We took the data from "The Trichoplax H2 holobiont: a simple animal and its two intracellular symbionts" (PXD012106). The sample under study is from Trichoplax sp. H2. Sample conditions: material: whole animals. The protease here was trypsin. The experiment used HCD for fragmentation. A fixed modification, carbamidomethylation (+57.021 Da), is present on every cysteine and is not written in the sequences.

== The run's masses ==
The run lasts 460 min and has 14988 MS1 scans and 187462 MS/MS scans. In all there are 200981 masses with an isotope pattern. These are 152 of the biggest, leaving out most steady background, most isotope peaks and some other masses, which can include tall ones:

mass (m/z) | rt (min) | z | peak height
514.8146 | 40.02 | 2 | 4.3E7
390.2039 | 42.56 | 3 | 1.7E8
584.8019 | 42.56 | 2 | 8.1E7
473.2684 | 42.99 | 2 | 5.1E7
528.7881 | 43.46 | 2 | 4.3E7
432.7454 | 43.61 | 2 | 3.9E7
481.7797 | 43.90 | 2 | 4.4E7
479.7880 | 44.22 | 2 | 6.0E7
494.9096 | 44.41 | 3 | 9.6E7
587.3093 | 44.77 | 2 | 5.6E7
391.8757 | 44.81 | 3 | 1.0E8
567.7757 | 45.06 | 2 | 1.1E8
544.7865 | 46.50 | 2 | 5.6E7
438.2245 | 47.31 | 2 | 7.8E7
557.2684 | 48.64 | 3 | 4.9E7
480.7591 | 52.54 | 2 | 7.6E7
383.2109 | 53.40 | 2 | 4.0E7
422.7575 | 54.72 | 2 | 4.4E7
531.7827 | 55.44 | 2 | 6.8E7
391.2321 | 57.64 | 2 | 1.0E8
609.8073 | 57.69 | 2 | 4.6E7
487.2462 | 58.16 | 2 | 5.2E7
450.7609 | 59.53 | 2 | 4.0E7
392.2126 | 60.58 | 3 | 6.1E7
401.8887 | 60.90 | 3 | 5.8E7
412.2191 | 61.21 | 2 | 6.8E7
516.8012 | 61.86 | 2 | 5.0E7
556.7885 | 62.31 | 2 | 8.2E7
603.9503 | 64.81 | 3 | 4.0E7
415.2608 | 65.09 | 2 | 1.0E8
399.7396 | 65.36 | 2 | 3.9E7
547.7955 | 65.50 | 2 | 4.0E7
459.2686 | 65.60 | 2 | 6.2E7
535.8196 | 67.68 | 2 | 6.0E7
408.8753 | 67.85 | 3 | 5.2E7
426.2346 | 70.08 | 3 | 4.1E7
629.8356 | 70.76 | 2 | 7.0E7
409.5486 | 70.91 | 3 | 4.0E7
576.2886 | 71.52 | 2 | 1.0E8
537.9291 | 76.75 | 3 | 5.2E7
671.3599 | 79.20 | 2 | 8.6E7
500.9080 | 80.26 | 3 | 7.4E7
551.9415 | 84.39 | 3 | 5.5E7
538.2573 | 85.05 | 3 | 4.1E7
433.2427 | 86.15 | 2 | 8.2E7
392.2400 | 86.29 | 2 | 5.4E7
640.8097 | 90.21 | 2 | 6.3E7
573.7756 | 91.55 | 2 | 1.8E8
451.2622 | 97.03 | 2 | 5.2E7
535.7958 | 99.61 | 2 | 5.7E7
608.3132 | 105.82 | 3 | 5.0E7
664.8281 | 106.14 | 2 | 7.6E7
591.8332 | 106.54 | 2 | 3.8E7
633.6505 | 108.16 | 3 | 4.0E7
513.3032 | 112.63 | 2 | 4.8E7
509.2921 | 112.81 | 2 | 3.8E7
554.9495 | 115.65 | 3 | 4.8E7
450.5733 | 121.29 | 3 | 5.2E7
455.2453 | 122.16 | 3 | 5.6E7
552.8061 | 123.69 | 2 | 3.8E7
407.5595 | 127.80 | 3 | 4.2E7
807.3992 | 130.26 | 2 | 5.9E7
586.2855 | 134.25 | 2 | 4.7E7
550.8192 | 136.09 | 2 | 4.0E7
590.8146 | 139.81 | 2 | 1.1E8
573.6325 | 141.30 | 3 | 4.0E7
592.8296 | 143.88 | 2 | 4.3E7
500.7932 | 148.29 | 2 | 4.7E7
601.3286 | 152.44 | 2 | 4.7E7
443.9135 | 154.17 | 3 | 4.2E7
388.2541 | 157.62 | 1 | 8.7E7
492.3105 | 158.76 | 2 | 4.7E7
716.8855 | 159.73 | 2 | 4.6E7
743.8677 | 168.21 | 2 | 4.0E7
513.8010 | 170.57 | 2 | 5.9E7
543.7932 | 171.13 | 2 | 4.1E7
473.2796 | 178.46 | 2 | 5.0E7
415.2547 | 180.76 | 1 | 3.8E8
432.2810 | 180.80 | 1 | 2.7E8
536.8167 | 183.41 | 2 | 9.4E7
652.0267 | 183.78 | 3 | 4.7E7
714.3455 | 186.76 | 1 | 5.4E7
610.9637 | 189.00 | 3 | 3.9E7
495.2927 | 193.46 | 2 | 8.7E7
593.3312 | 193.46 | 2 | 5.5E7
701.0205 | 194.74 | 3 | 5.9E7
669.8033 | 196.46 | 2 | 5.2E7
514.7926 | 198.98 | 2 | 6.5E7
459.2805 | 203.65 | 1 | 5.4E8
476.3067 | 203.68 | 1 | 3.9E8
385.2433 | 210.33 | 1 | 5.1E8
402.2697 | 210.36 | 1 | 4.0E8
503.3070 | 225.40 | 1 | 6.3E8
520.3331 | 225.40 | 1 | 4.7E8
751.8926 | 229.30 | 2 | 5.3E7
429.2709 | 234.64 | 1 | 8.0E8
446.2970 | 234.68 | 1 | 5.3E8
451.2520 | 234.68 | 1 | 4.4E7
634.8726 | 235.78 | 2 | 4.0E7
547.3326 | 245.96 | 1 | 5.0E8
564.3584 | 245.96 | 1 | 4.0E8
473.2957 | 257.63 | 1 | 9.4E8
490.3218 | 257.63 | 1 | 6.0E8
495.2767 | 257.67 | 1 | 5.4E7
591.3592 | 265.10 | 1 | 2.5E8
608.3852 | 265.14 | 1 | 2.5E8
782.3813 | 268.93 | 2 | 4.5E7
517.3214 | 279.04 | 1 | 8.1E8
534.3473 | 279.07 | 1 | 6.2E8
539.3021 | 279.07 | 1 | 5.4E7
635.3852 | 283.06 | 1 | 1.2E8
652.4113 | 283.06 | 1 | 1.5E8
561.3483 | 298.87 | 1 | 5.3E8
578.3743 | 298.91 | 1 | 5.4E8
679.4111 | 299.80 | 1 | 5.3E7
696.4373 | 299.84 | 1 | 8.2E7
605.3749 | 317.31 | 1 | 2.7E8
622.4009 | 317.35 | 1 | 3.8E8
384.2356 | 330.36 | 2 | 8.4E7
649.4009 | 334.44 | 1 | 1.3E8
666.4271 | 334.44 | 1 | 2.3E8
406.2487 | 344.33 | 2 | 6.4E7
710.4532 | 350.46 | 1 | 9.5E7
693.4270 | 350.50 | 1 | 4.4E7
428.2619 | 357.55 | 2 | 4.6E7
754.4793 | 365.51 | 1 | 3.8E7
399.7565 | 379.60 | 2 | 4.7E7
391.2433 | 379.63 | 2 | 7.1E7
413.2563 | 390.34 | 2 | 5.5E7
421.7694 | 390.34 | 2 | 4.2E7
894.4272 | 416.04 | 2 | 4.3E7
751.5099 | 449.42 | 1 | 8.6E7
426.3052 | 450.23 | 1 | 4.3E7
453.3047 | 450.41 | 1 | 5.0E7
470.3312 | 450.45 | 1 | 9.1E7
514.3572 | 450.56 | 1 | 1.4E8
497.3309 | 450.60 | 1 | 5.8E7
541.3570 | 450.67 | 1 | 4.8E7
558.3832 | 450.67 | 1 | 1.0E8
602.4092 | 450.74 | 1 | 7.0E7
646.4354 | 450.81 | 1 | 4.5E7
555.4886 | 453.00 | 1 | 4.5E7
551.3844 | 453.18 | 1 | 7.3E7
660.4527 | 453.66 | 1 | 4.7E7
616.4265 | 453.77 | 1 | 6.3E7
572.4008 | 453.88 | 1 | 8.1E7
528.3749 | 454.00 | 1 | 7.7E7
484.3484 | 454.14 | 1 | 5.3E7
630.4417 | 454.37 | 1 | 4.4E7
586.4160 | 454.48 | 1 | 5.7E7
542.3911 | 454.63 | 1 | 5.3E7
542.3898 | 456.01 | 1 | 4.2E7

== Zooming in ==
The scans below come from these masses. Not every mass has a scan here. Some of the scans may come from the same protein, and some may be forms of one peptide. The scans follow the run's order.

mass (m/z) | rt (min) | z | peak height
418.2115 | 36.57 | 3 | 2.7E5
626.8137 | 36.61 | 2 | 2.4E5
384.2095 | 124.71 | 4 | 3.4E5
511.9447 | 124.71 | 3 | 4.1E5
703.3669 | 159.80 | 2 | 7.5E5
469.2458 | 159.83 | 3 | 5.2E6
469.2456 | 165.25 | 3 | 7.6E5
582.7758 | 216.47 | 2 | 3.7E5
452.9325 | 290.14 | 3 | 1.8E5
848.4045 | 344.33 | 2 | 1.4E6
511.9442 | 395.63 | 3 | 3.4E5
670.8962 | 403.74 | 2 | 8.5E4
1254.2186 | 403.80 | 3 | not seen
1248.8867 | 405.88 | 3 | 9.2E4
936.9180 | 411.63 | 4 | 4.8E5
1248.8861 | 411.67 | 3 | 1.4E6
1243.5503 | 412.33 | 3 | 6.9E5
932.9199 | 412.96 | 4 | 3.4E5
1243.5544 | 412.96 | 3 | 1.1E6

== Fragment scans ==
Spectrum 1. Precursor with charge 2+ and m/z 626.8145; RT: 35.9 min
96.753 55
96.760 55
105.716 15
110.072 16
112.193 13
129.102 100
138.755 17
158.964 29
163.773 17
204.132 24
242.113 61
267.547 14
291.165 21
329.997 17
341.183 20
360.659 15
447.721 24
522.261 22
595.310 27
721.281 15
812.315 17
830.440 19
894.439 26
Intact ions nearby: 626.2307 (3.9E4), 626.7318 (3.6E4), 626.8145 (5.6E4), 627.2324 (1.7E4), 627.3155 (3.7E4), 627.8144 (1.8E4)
Possible identities:
1. ASTVKDVM(+15.99)NSGK | 90%
Annotation:
129.102 y1-H2O
242.113 b3-H2O
894.439 y8
204.132 y2
447.721 y8 2+
291.165 y3
341.183 b4-H2O
830.440 y8-CH4SO

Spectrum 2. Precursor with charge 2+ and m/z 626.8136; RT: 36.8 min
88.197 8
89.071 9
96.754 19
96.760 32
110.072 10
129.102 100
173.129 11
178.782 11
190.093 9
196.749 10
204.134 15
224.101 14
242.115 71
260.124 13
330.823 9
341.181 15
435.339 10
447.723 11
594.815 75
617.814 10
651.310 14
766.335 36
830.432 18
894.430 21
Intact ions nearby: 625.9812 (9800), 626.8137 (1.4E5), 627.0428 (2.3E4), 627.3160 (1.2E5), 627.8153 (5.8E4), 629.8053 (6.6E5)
The same precursor as scan 1. The peaks in common include scan 1's y2, y8 and y8 2+.
Possible identities:
1. ASTVKDVM(+15.99)NSGK | 90%
Annotation:
129.102 y1-H2O
594.815 precursor-CH4SO 2+
242.115 b3-H2O
766.335 y7
894.430 y8
830.432 y8-CH4SO
204.134 y2
341.181 b4-H2O
651.310 y6
260.124 b3
447.723 y8 2+
617.814 precursor-H2O 2+

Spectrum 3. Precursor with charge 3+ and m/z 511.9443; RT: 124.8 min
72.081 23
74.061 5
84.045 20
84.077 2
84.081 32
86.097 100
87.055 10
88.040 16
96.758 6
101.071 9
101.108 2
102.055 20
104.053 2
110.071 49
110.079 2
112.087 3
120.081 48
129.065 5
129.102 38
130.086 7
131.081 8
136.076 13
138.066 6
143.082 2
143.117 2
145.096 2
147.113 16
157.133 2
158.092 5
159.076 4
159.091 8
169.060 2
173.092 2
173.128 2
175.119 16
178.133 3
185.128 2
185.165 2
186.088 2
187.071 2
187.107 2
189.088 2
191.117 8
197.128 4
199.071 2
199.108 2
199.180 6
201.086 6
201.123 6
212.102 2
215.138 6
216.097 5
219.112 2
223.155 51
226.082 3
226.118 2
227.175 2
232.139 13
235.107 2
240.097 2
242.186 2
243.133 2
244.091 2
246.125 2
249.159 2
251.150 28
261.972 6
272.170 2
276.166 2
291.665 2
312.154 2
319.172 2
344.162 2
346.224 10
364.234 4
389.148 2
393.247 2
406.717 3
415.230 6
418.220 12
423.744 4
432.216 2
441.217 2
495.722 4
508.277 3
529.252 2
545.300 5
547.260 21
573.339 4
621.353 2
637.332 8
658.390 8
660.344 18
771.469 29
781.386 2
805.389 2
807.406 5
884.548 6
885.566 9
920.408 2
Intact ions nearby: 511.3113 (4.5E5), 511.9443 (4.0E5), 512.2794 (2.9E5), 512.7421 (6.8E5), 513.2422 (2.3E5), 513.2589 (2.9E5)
Possible identities:
1. KLKDNQFLEWGR | 99%
Annotation:
86.097 immonium L/I
120.081 immonium F
84.081 immonium K-NH3
547.260 y4
84.045 immonium E-H2O
102.055 immonium E
660.344 y5
88.040 immonium D
175.119 y1
232.139 y2
418.220 y3
87.055 immonium N
101.071 immonium Q
159.091 immonium W
158.092 y1-NH3
807.406 y6
112.087 immonium R-NH3
242.186 b2
291.665 b5-NH3 2+
101.108 a1
529.252 y4-H2O
Likely interfering peptide: HIILLAEGR, 2+, precursor 511.31. Ions: b2 251.150, b3 364.234, y4 432.216, y5 545.300, y6 658.390, y7 771.469, y8 884.548

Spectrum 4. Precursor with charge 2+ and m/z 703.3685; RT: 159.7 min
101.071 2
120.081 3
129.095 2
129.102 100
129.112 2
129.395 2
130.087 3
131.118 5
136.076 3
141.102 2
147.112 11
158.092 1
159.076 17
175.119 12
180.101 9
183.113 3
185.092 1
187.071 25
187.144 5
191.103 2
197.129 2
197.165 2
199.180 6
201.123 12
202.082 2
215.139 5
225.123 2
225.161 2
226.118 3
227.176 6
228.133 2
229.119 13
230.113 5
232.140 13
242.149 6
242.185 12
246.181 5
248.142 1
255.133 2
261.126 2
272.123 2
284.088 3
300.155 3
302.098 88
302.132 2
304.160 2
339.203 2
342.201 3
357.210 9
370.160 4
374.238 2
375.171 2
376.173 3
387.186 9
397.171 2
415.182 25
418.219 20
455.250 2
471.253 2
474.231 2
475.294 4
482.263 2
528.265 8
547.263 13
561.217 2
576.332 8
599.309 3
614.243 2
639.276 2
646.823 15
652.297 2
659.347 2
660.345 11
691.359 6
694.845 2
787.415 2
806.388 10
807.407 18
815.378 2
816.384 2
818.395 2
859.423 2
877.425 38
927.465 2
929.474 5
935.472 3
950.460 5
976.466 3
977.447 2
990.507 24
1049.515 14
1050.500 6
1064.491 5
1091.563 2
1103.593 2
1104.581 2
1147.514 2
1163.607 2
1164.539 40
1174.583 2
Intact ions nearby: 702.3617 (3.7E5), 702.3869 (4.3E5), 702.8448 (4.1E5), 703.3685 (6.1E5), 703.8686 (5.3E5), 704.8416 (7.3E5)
Relative to scan 3, the neutral mass is about 128.09 Da lighter. Shared peaks include that scan's y1, y2, y3, y4, y5 and y6.
Possible identities:
1. LKDNQFLEWGR | 90%
Annotation:
1164.539 y9
418.219 y3
807.407 y6
646.823 y10 2+
1049.515 y8
547.263 y4
232.140 y2
242.185 b2
175.119 y1
660.345 y5
357.210 b3
935.472 y7
120.081 immonium F
599.309 b5
225.161 b2-NH3
129.112 immonium R
101.071 immonium Q
1174.583 b9
339.203 b3-H2O
1147.514 y9-NH3
471.253 b4
694.845 precursor-NH3 2+
158.092 y1-NH3

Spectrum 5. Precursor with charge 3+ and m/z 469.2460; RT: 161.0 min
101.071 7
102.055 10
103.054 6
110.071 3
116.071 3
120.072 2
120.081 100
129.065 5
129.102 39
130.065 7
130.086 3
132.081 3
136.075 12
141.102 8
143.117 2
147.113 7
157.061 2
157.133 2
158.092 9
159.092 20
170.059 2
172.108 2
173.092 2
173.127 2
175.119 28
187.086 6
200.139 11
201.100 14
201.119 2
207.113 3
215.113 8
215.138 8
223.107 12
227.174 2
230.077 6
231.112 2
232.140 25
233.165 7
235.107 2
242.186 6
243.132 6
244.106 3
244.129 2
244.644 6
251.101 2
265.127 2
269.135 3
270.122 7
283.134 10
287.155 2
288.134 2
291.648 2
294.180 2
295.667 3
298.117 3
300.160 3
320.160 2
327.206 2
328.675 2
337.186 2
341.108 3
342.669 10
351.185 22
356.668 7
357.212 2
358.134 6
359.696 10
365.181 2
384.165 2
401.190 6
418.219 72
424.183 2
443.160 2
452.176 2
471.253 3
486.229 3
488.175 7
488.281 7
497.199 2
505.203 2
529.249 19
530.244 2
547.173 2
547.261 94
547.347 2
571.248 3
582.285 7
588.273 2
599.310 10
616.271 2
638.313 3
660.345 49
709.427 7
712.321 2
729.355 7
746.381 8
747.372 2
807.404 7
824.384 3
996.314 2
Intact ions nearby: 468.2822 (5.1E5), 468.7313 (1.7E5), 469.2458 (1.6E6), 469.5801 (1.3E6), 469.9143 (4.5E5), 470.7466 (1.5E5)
The same neutral mass as scan 4, in a different charge state. Shared peaks include scan 4's b3, b4, b5, y1, y2, y3, y4 and y5.
Possible identities:
1. LKDNQFLEWGR | 98%
Annotation:
120.081 immonium F
547.261 y4
418.219 y3
660.345 y5
175.119 y1
232.140 y2
159.092 immonium W
529.249 y4-H2O
201.100 y3-NH3 2+
599.310 b5
102.055 immonium E
158.092 y1-NH3
746.381 b6
215.138 int LE-CO
215.113 y2-NH3
101.071 immonium Q
582.285 b5-NH3
729.355 b6-NH3
401.190 y3-NH3
358.134 int DNQ
242.186 b2
230.077 int DN
243.132 int LE
300.160 b5 2+
486.229 int KDNQ
244.106 int WG
638.313 y10-NH3 2+
471.253 b4
365.181 b6-NH3 2+
244.129 int KD
357.212 b3
505.203 int DNQF
291.648 b5-NH3 2+
265.127 y4-H2O 2+

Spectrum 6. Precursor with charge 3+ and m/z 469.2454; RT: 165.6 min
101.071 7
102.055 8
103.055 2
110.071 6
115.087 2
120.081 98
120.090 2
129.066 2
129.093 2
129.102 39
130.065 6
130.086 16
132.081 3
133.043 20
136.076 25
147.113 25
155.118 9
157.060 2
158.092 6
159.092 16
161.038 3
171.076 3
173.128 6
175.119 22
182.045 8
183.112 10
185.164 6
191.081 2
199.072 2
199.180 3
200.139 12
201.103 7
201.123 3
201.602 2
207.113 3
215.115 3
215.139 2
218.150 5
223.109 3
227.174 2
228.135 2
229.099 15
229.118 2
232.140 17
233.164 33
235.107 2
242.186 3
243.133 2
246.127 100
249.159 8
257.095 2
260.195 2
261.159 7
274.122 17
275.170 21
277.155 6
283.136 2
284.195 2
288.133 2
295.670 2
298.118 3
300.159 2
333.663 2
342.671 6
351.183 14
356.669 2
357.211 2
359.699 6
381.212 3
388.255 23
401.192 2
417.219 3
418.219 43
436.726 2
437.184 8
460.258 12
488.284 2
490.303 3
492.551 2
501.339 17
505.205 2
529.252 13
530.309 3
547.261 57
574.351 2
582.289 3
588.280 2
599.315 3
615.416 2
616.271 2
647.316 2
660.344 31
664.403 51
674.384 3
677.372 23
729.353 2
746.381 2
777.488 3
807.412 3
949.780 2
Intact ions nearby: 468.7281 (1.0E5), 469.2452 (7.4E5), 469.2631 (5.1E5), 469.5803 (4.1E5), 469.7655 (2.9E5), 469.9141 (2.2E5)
Same precursor as scan 5, but 5 min later. The peaks in common include scan 5's b5, b5 2+, b6, y1, y2, y3, y4 and y5.
Possible identities:
1. LKDNQFLEWGR | 99%
Annotation:
120.081 immonium F
547.261 y4
418.219 y3
660.344 y5
175.119 y1
232.140 y2
159.092 immonium W
529.252 y4-H2O
102.055 immonium E
101.071 immonium Q
158.092 y1-NH3
807.412 y6
599.315 b5
242.186 b2
582.289 b5-NH3
215.115 y2-NH3
746.381 b6
401.192 y3-NH3
357.211 b3
300.159 b5 2+
729.353 b6-NH3
505.205 int DNQF
Likely interfering peptide: CLYLLGAK, 2+, precursor 469.26. Ions: y1 147.113, y2 218.150, b2 274.122, y3 275.170, y4 388.255, b3 437.184, y5 501.339, y6 664.403, y7 777.488

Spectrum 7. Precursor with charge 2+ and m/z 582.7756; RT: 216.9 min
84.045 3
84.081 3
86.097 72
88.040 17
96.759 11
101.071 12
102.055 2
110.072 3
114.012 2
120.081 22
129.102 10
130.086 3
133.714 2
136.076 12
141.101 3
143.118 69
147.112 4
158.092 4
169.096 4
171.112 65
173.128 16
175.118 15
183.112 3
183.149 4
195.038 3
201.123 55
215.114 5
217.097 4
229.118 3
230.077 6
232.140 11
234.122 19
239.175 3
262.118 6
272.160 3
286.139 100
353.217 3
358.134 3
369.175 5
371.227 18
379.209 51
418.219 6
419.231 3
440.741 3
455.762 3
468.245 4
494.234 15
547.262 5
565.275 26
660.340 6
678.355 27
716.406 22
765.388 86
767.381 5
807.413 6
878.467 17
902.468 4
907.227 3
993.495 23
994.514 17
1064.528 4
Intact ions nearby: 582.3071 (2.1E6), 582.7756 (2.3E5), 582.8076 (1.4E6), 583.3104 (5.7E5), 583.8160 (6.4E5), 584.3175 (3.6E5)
Compared with scan 6, the neutral mass is about 241.18 Da lighter. Shared peaks include scan 6's y1, y2, y3, y4, y5 and y6. Moved by the same mass: scan 6's b5 to 358.134 (b3 here).
Possible identities:
1. DNQFLEWGR | 99%
Annotation:
86.097 immonium L/I
120.081 immonium F
88.040 a1
175.118 y1
101.071 immonium Q
232.140 y2
660.340 y5
230.077 b2
418.219 y3
807.413 y6
547.262 y4
215.114 y2-NH3
158.092 y1-NH3
84.045 immonium E-H2O
358.134 b3
102.055 immonium E
Likely interfering peptide: VADISLADFGR, 2+, precursor 582.31. Ions: b2 171.112, b3 286.139, y3 379.209, y4 494.234, y5 565.275, y6 678.355, y7 765.388, y8 878.467, y9 993.495

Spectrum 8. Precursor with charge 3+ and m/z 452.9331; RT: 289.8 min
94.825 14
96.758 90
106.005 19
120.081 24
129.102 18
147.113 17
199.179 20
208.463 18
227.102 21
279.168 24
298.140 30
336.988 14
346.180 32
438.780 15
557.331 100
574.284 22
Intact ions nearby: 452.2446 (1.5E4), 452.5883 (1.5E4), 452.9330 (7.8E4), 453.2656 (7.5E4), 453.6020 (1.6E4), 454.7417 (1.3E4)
Possible identities:
1. M(+15.99)VVLDLIPEAIK | 90%
Annotation:
557.331 y5
346.180 b3
298.140 int PEA
279.168 y5 2+
227.102 int PE
129.102 y1-H2O
147.113 y1

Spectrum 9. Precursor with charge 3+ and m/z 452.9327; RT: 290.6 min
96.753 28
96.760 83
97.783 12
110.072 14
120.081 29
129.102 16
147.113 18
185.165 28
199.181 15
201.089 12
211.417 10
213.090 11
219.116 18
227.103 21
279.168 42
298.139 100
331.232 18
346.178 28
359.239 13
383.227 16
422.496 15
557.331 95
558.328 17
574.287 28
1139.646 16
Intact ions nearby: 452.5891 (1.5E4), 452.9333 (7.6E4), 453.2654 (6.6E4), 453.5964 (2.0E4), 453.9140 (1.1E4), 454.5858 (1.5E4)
The same precursor as scan 8. The peaks in common include scan 8's b3, y1, y5 and y5 2+.
Possible identities:
1. M(+15.99)VVLDLIPEAIK | 90%
Annotation:
298.139 int PEA
557.331 y5
279.168 y5 2+
346.178 b3
574.287 b5
147.113 y1
219.116 a2
331.232 y3
129.102 y1-H2O

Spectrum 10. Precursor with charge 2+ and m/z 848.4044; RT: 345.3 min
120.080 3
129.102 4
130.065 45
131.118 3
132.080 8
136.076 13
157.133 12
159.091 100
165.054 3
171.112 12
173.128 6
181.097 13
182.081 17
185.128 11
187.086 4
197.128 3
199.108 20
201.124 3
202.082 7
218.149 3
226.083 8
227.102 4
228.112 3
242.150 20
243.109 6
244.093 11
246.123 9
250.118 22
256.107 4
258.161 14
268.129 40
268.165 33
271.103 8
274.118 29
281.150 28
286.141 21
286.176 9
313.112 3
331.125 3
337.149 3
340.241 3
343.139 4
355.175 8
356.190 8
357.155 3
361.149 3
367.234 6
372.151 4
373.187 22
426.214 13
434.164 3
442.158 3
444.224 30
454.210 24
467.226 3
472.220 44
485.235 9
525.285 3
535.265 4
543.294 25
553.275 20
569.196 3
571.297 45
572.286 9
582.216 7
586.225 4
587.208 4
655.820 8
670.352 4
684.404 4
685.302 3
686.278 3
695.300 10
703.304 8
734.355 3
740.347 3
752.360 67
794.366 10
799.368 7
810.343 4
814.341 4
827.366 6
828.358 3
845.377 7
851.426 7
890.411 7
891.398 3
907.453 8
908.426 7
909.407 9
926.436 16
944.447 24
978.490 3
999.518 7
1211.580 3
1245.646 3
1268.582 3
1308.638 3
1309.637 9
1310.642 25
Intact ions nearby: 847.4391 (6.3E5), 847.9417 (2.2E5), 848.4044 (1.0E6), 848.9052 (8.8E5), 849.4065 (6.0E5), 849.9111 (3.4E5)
Possible identities:
1. LQNESSWVPTSWVY | 99%
Annotation:
159.091 immonium W
752.360 y6
472.220 int PTSW
268.129 int PTS-H2O
281.150 y2
944.447 b8
373.187 int SWV
286.141 int PTS
242.150 b2
182.081 y1
926.436 b8-H2O
136.076 immonium Y
485.235 b4
355.175 int SWV-H2O
356.190 b3
845.377 b7
851.426 y7
827.366 b7-H2O
372.151 int QNE
343.139 int SSW-H2O
467.226 y3
734.355 y6-H2O
828.358 b7-NH3
331.125 int NES
313.112 int NES-H2O
1211.580 y10
361.149 int SSW

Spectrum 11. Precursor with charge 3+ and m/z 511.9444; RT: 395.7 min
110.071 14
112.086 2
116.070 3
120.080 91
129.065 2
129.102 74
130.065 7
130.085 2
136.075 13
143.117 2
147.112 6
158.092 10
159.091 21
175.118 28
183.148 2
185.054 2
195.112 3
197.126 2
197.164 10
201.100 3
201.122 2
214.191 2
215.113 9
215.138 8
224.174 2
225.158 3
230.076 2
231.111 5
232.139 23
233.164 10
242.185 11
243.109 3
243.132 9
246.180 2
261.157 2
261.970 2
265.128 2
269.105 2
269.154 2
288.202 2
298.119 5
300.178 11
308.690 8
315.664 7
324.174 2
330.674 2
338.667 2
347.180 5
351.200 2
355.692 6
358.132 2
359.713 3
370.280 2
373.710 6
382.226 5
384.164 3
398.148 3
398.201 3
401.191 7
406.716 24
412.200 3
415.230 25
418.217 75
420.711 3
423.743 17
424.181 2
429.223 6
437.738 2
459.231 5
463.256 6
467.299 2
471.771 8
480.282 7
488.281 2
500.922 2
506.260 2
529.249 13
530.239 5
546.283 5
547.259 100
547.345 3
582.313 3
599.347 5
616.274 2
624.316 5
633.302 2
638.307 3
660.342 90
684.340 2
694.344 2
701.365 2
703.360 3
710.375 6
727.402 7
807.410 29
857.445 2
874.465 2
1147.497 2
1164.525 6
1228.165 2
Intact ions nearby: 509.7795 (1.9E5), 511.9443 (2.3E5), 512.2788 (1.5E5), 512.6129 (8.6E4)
The same precursor as scan 3, but 271 min later. The peaks in common include scan 3's b2, y1, y2, y3, y4, y5 and y6.
Possible identities:
1. KLKDNQFLEWGR | 99%
Annotation:
547.259 y4
120.080 immonium F
660.342 y5
418.217 y3
807.410 y6
175.118 y1
232.139 y2
159.091 immonium W
529.249 y4-H2O
242.185 b2
300.178 b5 2+
158.092 y1-NH3
233.164 int FL-CO
215.113 y2-NH3
243.132 int LE
215.138 int LE-CO
401.191 y3-NH3
727.402 b6
429.223 b7-NH3 2+
710.375 b6-NH3
355.692 b6-NH3 2+
1164.525 y9
599.347 b5
459.231 y7-H2O 2+
703.360 y11 2+
638.307 y10-NH3 2+
201.100 y3-NH3 2+
243.109 int NQ
225.158 b2-NH3
874.465 b7
214.191 a2
224.174 b2-H2O
437.738 b7 2+
261.157 int FL
370.280 b3
330.674 y5 2+
265.128 y4-H2O 2+
857.445 b7-NH3
112.086 immonium R-NH3
358.132 int DNQ
506.260 precursor-NH3 3+
467.299 b4-H2O
230.076 int DN

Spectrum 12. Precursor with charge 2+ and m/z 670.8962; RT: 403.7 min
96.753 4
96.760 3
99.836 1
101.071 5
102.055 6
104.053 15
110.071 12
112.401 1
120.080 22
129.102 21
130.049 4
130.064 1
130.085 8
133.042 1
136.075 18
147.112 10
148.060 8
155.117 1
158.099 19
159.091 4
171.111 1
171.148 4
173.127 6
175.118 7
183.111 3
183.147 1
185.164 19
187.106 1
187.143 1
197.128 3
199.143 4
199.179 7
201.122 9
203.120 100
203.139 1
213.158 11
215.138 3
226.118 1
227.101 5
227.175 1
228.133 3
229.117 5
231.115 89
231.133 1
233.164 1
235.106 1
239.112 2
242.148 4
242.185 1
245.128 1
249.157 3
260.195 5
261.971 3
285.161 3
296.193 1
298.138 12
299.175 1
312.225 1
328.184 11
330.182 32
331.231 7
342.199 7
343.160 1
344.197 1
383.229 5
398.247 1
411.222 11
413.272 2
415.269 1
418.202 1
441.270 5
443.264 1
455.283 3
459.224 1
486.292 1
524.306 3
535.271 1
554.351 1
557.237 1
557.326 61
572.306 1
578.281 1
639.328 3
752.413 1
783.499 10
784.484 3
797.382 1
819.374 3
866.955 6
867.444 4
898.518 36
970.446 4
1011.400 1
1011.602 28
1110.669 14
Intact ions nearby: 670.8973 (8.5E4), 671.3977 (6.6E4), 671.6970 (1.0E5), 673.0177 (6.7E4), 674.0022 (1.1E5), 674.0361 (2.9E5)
Against scan 9, the neutral mass is about 16.00 Da lighter. The peaks in common include scan 9's y1, y3 and y5. Shifted by that mass: scan 9's b3 to 330.182.
Possible identities:
1. MVVLDLIPEAIK | 99%
Annotation:
203.120 a2
231.115 b2
557.326 y5
898.518 y8
330.182 b3
1011.602 y9
129.102 y1-H2O
185.164 int VL-CO
104.053 immonium M
1110.669 y10
298.138 int PEA
411.222 int IPEA
328.184 int VLD
213.158 int VL
147.112 y1
783.499 y7
201.122 int LD-CO
130.085 y1-NH3
342.199 int LDL
331.231 y3
199.179 int LI-CO
102.055 immonium E
441.270 int VLDL
260.195 y2
229.117 int LD
227.101 int PE
199.143 int VV
171.148 int VV-CO
455.283 int LDLI
227.175 int LI
443.264 b4
242.185 y2-H2O
415.269 a4
312.225 int VVL

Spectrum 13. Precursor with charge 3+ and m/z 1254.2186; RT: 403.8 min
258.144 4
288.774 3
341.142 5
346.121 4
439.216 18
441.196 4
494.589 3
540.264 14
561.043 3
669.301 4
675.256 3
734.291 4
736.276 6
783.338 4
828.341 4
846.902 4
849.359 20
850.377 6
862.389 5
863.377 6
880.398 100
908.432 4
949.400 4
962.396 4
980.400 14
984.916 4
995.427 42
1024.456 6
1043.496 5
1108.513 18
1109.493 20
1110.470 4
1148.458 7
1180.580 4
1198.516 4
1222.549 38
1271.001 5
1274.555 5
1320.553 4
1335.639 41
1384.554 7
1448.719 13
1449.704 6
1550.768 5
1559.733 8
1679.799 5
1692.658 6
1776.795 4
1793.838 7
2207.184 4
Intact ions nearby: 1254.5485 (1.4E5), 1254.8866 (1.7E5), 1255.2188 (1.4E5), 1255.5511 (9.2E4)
Possible identities:
1. M(+15.99)KEESDIMEQM(+15.99)YGSYIDETILNLDPNETYEK | 98%
Annotation:
880.398 y7
995.427 y8
1335.639 y11
1222.549 y10
849.359 b7
1108.513 y9
439.216 y3
980.400 b8
540.264 y4
1448.719 y12
1148.458 b19-NH3 2+
1793.838 y15
863.377 y7-NH3
736.276 b6
862.389 y7-H2O
341.142 int PNE
783.338 y6
734.291 int PNETYE
962.396 b8-H2O
1776.795 y15-NH3
346.121 int EES
258.144 y2-H2O
669.301 y5

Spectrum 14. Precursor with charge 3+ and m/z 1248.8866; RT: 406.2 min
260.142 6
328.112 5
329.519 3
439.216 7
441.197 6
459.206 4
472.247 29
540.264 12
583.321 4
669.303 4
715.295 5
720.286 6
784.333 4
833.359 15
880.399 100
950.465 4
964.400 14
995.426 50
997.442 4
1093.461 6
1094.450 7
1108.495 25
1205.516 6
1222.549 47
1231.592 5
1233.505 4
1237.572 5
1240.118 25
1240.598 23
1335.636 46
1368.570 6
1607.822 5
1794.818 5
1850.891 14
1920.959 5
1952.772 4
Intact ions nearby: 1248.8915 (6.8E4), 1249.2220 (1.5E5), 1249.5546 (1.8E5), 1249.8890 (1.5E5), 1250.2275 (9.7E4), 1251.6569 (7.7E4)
Against scan 13, the neutral mass is about 16.00 Da lighter. Shared peaks include scan 13's y3, y4, y5, y7, y8, y9, y10 and y11. Moved by the same mass: that scan's b6 to 720.286, b7 to 833.359, b8 to 964.400.
Possible identities:
1. MKEESDIMEQM(+15.99)YGSYIDETILNLDPNETYEK | 90%
Annotation:
880.399 y7
995.426 y8
1222.549 y10
1335.636 y11
1108.495 y9
833.359 b7
964.400 b8
540.264 y4
439.216 y3
1093.461 b9
720.286 b6
1368.570 b11
260.142 b2
1205.516 b20 2+
459.206 int IDET
669.303 y5

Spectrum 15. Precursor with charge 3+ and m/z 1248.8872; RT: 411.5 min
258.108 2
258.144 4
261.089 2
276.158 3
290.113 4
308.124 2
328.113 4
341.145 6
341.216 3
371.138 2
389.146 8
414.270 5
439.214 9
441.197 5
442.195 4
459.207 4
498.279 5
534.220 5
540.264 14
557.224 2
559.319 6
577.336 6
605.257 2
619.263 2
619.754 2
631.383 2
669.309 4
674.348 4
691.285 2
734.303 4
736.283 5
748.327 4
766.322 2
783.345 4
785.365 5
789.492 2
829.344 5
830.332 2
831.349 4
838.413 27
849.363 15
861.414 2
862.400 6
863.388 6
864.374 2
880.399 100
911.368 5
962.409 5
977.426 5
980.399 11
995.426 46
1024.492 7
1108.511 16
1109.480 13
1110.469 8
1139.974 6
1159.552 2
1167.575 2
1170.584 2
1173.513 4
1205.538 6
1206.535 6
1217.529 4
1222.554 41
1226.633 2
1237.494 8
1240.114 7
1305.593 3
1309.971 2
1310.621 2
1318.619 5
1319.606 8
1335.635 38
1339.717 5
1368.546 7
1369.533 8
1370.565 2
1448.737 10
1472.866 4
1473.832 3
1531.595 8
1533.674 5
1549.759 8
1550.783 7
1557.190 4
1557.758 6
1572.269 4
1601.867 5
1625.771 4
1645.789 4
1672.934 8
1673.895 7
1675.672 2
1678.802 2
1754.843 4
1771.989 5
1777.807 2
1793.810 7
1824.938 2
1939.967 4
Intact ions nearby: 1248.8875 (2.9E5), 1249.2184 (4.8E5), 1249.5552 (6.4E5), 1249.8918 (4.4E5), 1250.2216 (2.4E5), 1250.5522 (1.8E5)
Same precursor as scan 14, but 5 min later. A modification may sit on another residue here, which would move the fragments between the two sites. Recurring here: that scan's y3, y4, y5, y7, y8, y9, y10 and y11.
Possible identities:
1. M(+15.99)KEESDIMEQMYGSYIDETILNLDPNETYEK | 99%
Annotation:
880.399 y7
995.426 y8
1222.554 y10
1335.635 y11
1108.511 y9
849.363 b7
540.264 y4
980.399 b8
1448.737 y12
439.214 y3
1237.494 b10
389.146 int MEQ
1531.595 b12
1549.759 y13
1368.546 b11
1793.810 y15
1206.535 y10-NH3 isotope
341.145 int PNE
863.388 y7-NH3
862.400 y7-H2O
1205.538 y10-NH3
1139.974 b19-H2O 2+
829.344 b14-H2O 2+
977.426 y8-H2O
911.368 b15-NH3 2+
1318.619 y22 2+
736.283 b6
962.409 b8-H2O
785.365 b7-CH4SO
534.220 b4
669.309 y5
783.345 y6
831.349 b7-H2O
442.195 int PNET
258.144 y2-H2O
290.113 int YGS-H2O
459.207 int IDET
276.158 y2
341.216 int ILN
605.257 int PNETY
766.322 b12 2+
1675.672 b14
619.263 b10 2+
371.138 int MEQ-H2O
258.108 int EQ
1678.802 y14
308.124 int YGS
261.089 int ME

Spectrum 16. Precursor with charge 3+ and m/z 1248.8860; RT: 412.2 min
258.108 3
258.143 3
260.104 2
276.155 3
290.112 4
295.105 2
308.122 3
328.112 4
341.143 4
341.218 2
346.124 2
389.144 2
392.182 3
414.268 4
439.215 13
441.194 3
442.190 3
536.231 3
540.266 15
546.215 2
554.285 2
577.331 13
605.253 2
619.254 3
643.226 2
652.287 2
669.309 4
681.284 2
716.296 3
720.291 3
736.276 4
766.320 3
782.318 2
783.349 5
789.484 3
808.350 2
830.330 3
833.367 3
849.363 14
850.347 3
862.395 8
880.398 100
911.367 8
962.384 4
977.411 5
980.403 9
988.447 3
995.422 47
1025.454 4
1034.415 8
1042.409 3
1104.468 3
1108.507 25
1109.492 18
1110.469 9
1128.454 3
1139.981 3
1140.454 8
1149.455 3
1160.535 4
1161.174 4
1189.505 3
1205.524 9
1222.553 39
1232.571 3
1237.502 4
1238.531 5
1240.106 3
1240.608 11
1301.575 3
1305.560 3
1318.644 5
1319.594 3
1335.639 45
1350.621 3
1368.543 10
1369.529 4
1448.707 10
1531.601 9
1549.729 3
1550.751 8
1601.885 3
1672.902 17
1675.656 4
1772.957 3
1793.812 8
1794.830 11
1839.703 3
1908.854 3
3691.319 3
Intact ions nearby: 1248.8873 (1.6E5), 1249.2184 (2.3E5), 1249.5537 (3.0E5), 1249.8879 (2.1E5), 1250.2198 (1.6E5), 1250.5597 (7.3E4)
The same precursor as scan 14, but 6 min later. A modification may sit on another residue here, which would move the fragments between the two sites. Shared peaks include that scan's y3, y4, y5, y7, y8, y9, y10 and y11.
Possible identities:
1. M(+15.99)KEESDIMEQMYGSYIDETILNLDPNETYEK | 60%
2. MKEESDIM(+15.99)EQMYGSYIDETILNLDPNETYEK | 40%
The fragments leave the site open.
Annotation (best match):
880.398 y7
995.422 y8
1335.639 y11
1222.553 y10
1108.507 y9
540.266 y4
849.363 b7
439.215 y3
1794.830 y15 isotope
1368.543 b11
1448.707 y12
1531.601 b12
1205.524 b20 2+
980.403 b8
1140.454 b19-NH3 2+
911.367 b15-NH3 2+
1793.812 y15
862.395 y7-H2O
783.349 y6
977.411 y8-H2O
669.309 y5
1237.502 b10
341.143 int PNE
736.276 b6
962.384 b8-H2O
328.112 int EES-H2O
1675.656 b14
290.112 int YGS-H2O
442.190 int PNET
276.155 y2
308.122 int YGS
619.254 b10 2+
258.143 y2-H2O
766.320 b12 2+
258.108 int EQ
392.182 y6 2+
605.253 int PNETY
341.218 int ILN
389.144 int MEQ
346.124 int EES
546.215 b9-H2O 2+
652.287 y5-NH3
260.104 int QM

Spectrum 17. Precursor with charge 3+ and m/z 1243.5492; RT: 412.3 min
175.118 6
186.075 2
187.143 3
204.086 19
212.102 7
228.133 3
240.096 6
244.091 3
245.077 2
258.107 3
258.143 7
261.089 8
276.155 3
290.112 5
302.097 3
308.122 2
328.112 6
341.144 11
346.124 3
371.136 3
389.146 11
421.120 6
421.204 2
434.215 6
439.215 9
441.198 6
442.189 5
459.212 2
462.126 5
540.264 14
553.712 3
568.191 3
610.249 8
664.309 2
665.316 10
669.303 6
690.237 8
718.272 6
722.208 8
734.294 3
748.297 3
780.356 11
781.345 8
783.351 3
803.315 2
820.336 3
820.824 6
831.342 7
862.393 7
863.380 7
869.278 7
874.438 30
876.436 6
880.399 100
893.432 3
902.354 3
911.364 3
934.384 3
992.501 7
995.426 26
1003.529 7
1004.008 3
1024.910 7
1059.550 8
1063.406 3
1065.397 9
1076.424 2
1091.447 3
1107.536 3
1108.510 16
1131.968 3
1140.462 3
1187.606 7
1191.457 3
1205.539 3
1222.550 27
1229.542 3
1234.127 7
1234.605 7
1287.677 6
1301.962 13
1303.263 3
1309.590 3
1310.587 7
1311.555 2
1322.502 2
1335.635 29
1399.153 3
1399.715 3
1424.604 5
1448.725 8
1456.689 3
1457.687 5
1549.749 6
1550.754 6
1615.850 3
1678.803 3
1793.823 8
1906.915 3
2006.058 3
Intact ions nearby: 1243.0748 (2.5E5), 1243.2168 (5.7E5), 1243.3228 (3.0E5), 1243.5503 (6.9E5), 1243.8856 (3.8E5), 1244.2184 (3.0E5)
Relative to scan 14, the neutral mass is about 16.01 Da lighter. The peaks in common include that scan's y3, y4, y5, y7, y8, y9, y10 and y11.
Possible identities:
1. MKEESDIMEQMYGSYIDETILNLDPNETYEK | 90%
Annotation:
880.399 y7
1335.635 y11
1222.550 y10
995.426 y8
1108.510 y9
540.264 y4
389.146 int MEQ
341.144 int PNE
439.215 y3
1793.823 y15
1448.725 y12
261.089 int ME
862.393 y7-H2O
258.143 y2-H2O
212.102 int PN
863.380 y7-NH3
240.096 int EQ-H2O
1550.754 y13 isotope
669.303 y5
1549.749 y13
328.112 int EES-H2O
290.112 int YGS-H2O
442.189 int PNET
228.133 int LN
258.107 int EQ
1309.590 y22-H2O 2+
1205.539 y10-NH3
1107.536 y19 2+
1678.803 y14
244.091 int NE
276.155 y2
783.351 y6
1131.968 b19-H2O 2+
734.294 int PNETYE
346.124 int EES
1906.915 y16
371.136 int MEQ-H2O
308.122 int YGS
421.204 y3-H2O
1076.424 b9-NH3
245.077 int DE

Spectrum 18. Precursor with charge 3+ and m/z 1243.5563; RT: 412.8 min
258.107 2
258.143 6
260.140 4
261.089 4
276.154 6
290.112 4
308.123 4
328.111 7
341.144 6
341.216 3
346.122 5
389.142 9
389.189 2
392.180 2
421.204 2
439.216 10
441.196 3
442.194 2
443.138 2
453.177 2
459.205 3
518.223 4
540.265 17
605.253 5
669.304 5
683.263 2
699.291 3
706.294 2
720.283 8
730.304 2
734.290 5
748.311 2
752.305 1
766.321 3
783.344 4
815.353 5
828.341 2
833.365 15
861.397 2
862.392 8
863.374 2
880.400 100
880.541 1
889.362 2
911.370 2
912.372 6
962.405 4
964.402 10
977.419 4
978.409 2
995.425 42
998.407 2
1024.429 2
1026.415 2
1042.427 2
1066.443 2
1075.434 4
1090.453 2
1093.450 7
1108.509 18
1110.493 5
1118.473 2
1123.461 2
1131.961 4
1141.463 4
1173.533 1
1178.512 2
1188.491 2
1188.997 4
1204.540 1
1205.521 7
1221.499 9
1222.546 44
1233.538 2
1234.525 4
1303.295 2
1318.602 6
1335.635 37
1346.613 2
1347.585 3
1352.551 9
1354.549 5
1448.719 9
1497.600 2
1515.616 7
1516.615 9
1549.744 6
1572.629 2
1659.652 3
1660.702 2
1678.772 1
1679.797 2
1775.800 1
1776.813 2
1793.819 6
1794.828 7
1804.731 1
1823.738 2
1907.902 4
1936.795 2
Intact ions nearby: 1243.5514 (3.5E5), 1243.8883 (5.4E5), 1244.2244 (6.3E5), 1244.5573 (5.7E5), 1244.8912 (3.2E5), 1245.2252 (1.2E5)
Same precursor as scan 17 and at about the same time. Recurring here: that scan's y7, y8, y9, y10, y11, y12, y13 and y15.
Possible identities:
1. MKEESDIMEQMYGSYIDETILNLDPNETYEK | 99%
Annotation:
880.400 y7
1222.546 y10
995.425 y8
1335.635 y11
1108.509 y9
540.265 y4
833.365 b7
439.216 y3
964.402 b8
1448.719 y12
1221.499 b10
1352.551 b11
1516.615 b12 isotope
720.283 b6
862.392 y7-H2O
1205.521 y10-NH3
1093.450 b9
1515.616 b12
1794.828 y15 isotope
328.111 int EES-H2O
1549.744 y13
276.154 y2
1318.602 y22 2+
258.143 y2-H2O
1793.819 y15
341.144 int PNE
346.122 int EES
734.290 int PNETYE
815.353 b7-H2O
669.304 y5
605.253 b5
518.223 b4
1131.961 b19-H2O 2+
783.344 y6
260.140 b2
977.419 y8-H2O
1188.997 b20-NH3 2+
290.112 int YGS-H2O
1075.434 b9-H2O
308.123 int YGS
261.089 int ME
766.321 y6-NH3
1659.652 b14
459.205 int IDET
341.216 int ILN
258.107 int EQ
1776.813 y15-NH3
1572.629 b13
1090.453 b18 2+
863.374 y7-NH3
978.409 y8-NH3
392.180 y6 2+
389.189 b3
442.194 int PNET
1188.491 b20-H2O 2+
421.204 y3-H2O
1497.600 b12-H2O
1804.731 b15-H2O
1775.800 y15-H2O
1204.540 y10-H2O

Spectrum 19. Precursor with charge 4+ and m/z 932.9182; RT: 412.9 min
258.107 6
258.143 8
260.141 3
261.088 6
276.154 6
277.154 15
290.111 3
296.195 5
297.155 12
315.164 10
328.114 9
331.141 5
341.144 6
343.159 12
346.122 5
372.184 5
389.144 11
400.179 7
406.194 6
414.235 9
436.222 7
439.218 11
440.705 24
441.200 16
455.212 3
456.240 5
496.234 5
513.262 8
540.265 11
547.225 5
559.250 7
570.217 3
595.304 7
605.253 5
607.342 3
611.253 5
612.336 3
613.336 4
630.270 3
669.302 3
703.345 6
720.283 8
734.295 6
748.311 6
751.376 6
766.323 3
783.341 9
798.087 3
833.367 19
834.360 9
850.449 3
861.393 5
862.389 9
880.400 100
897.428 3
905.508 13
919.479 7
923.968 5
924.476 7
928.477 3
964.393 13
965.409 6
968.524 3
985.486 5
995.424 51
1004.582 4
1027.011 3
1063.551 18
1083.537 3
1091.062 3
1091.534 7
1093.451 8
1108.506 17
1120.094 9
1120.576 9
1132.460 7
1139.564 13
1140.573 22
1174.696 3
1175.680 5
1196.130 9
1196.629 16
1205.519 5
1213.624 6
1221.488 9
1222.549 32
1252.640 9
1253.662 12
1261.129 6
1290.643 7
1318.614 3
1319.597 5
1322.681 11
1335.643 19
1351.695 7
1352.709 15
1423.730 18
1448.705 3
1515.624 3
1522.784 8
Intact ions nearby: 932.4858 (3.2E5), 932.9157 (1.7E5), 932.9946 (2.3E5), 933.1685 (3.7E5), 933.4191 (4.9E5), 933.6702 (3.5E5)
Same neutral mass as scan 18, in a different charge state and at about the same time. Shared peaks include scan 18's y6, y7, y8, y9, y10, y11, y12 and y22 2+.
Possible identities:
1. MKEESDIMEQMYGSYIDETILNLDPNETYEK | 99%
Annotation:
880.400 y7
995.424 y8
1222.549 y10
440.705 y7 2+
833.367 b7
1335.643 y11
1108.506 y9
277.154 int YI
964.393 b8
343.159 int NLD
389.144 int MEQ
439.218 y3
540.265 y4
862.389 y7-H2O
783.341 y6
328.114 int EES-H2O
1221.488 b10
258.143 y2-H2O
720.283 b6
1093.451 b9
1132.460 b19-NH3 2+
276.154 y2
258.107 int EQ
341.144 int PNE
734.295 int PNETYE
261.088 int ME
346.122 int EES
605.253 b5
611.253 b10 2+
547.225 b9 2+
1205.519 y10-NH3
456.240 int LNLD
1448.705 y12
766.323 y6-NH3
260.141 b2
669.302 y5
897.428 y15 2+
1515.624 b12
1318.614 y22 2+

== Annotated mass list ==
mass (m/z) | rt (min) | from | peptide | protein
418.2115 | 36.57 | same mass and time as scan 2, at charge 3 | ASTVKDVM(+15.99)NSGK | MAGUK p55 subfamily member 2 (B3RRY4)
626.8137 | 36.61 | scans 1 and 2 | ASTVKDVM(+15.99)NSGK | MAGUK p55 subfamily member 2 (B3RRY4)
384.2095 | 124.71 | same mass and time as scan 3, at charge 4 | KLKDNQFLEWGR | MAGUK p55 subfamily member 2 (B3RRY4)
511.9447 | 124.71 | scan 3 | KLKDNQFLEWGR | MAGUK p55 subfamily member 2 (B3RRY4)
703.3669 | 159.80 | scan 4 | LKDNQFLEWGR | MAGUK p55 subfamily member 2 (B3RRY4)
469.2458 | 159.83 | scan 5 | LKDNQFLEWGR | MAGUK p55 subfamily member 2 (B3RRY4)
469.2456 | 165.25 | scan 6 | LKDNQFLEWGR | MAGUK p55 subfamily member 2 (B3RRY4)
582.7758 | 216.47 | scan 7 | DNQFLEWGR | MAGUK p55 subfamily member 2 (B3RRY4)
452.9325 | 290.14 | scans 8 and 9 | M(+15.99)VVLDLIPEAIK | MAGUK p55 subfamily member 2 (B3RRY4)
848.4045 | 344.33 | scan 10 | LQNESSWVPTSWVY | MAGUK p55 subfamily member 2 (B3RRY4)
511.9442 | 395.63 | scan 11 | KLKDNQFLEWGR | MAGUK p55 subfamily member 2 (B3RRY4)
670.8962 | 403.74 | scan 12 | MVVLDLIPEAIK | MAGUK p55 subfamily member 2 (B3RRY4)
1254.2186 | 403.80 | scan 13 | M(+15.99)KEESDIMEQM(+15.99)YGSYIDETILNLDPNETYEK | MAGUK p55 subfamily member 2 (B3RRY4)
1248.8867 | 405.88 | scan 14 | MKEESDIMEQM(+15.99)YGSYIDETILNLDPNETYEK | MAGUK p55 subfamily member 2 (B3RRY4)
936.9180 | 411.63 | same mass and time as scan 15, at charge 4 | M(+15.99)KEESDIMEQMYGSYIDETILNLDPNETYEK | MAGUK p55 subfamily member 2 (B3RRY4)
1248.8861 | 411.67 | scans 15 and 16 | M(+15.99)KEESDIMEQMYGSYIDETILNLDPNETYEK | MAGUK p55 subfamily member 2 (B3RRY4)
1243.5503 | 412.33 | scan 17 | MKEESDIMEQMYGSYIDETILNLDPNETYEK | MAGUK p55 subfamily member 2 (B3RRY4)
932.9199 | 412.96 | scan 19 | MKEESDIMEQMYGSYIDETILNLDPNETYEK | MAGUK p55 subfamily member 2 (B3RRY4)
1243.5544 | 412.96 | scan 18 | MKEESDIMEQMYGSYIDETILNLDPNETYEK | MAGUK p55 subfamily member 2 (B3RRY4)

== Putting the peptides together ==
- Scans 1, 2, 3, 4, 5, 6, 7, 8, 9, 10, 11, 12, 13, 14, 15, 16, 17, 18 and 19: 7 peptides of MAGUK p55 subfamily member 2 (TRIADDRAFT_63748, B3RRY4, Trichoplax adhaerens). These scans cover residues 423-434, 444-467, 506-536 and 544-557 of its 557 residues.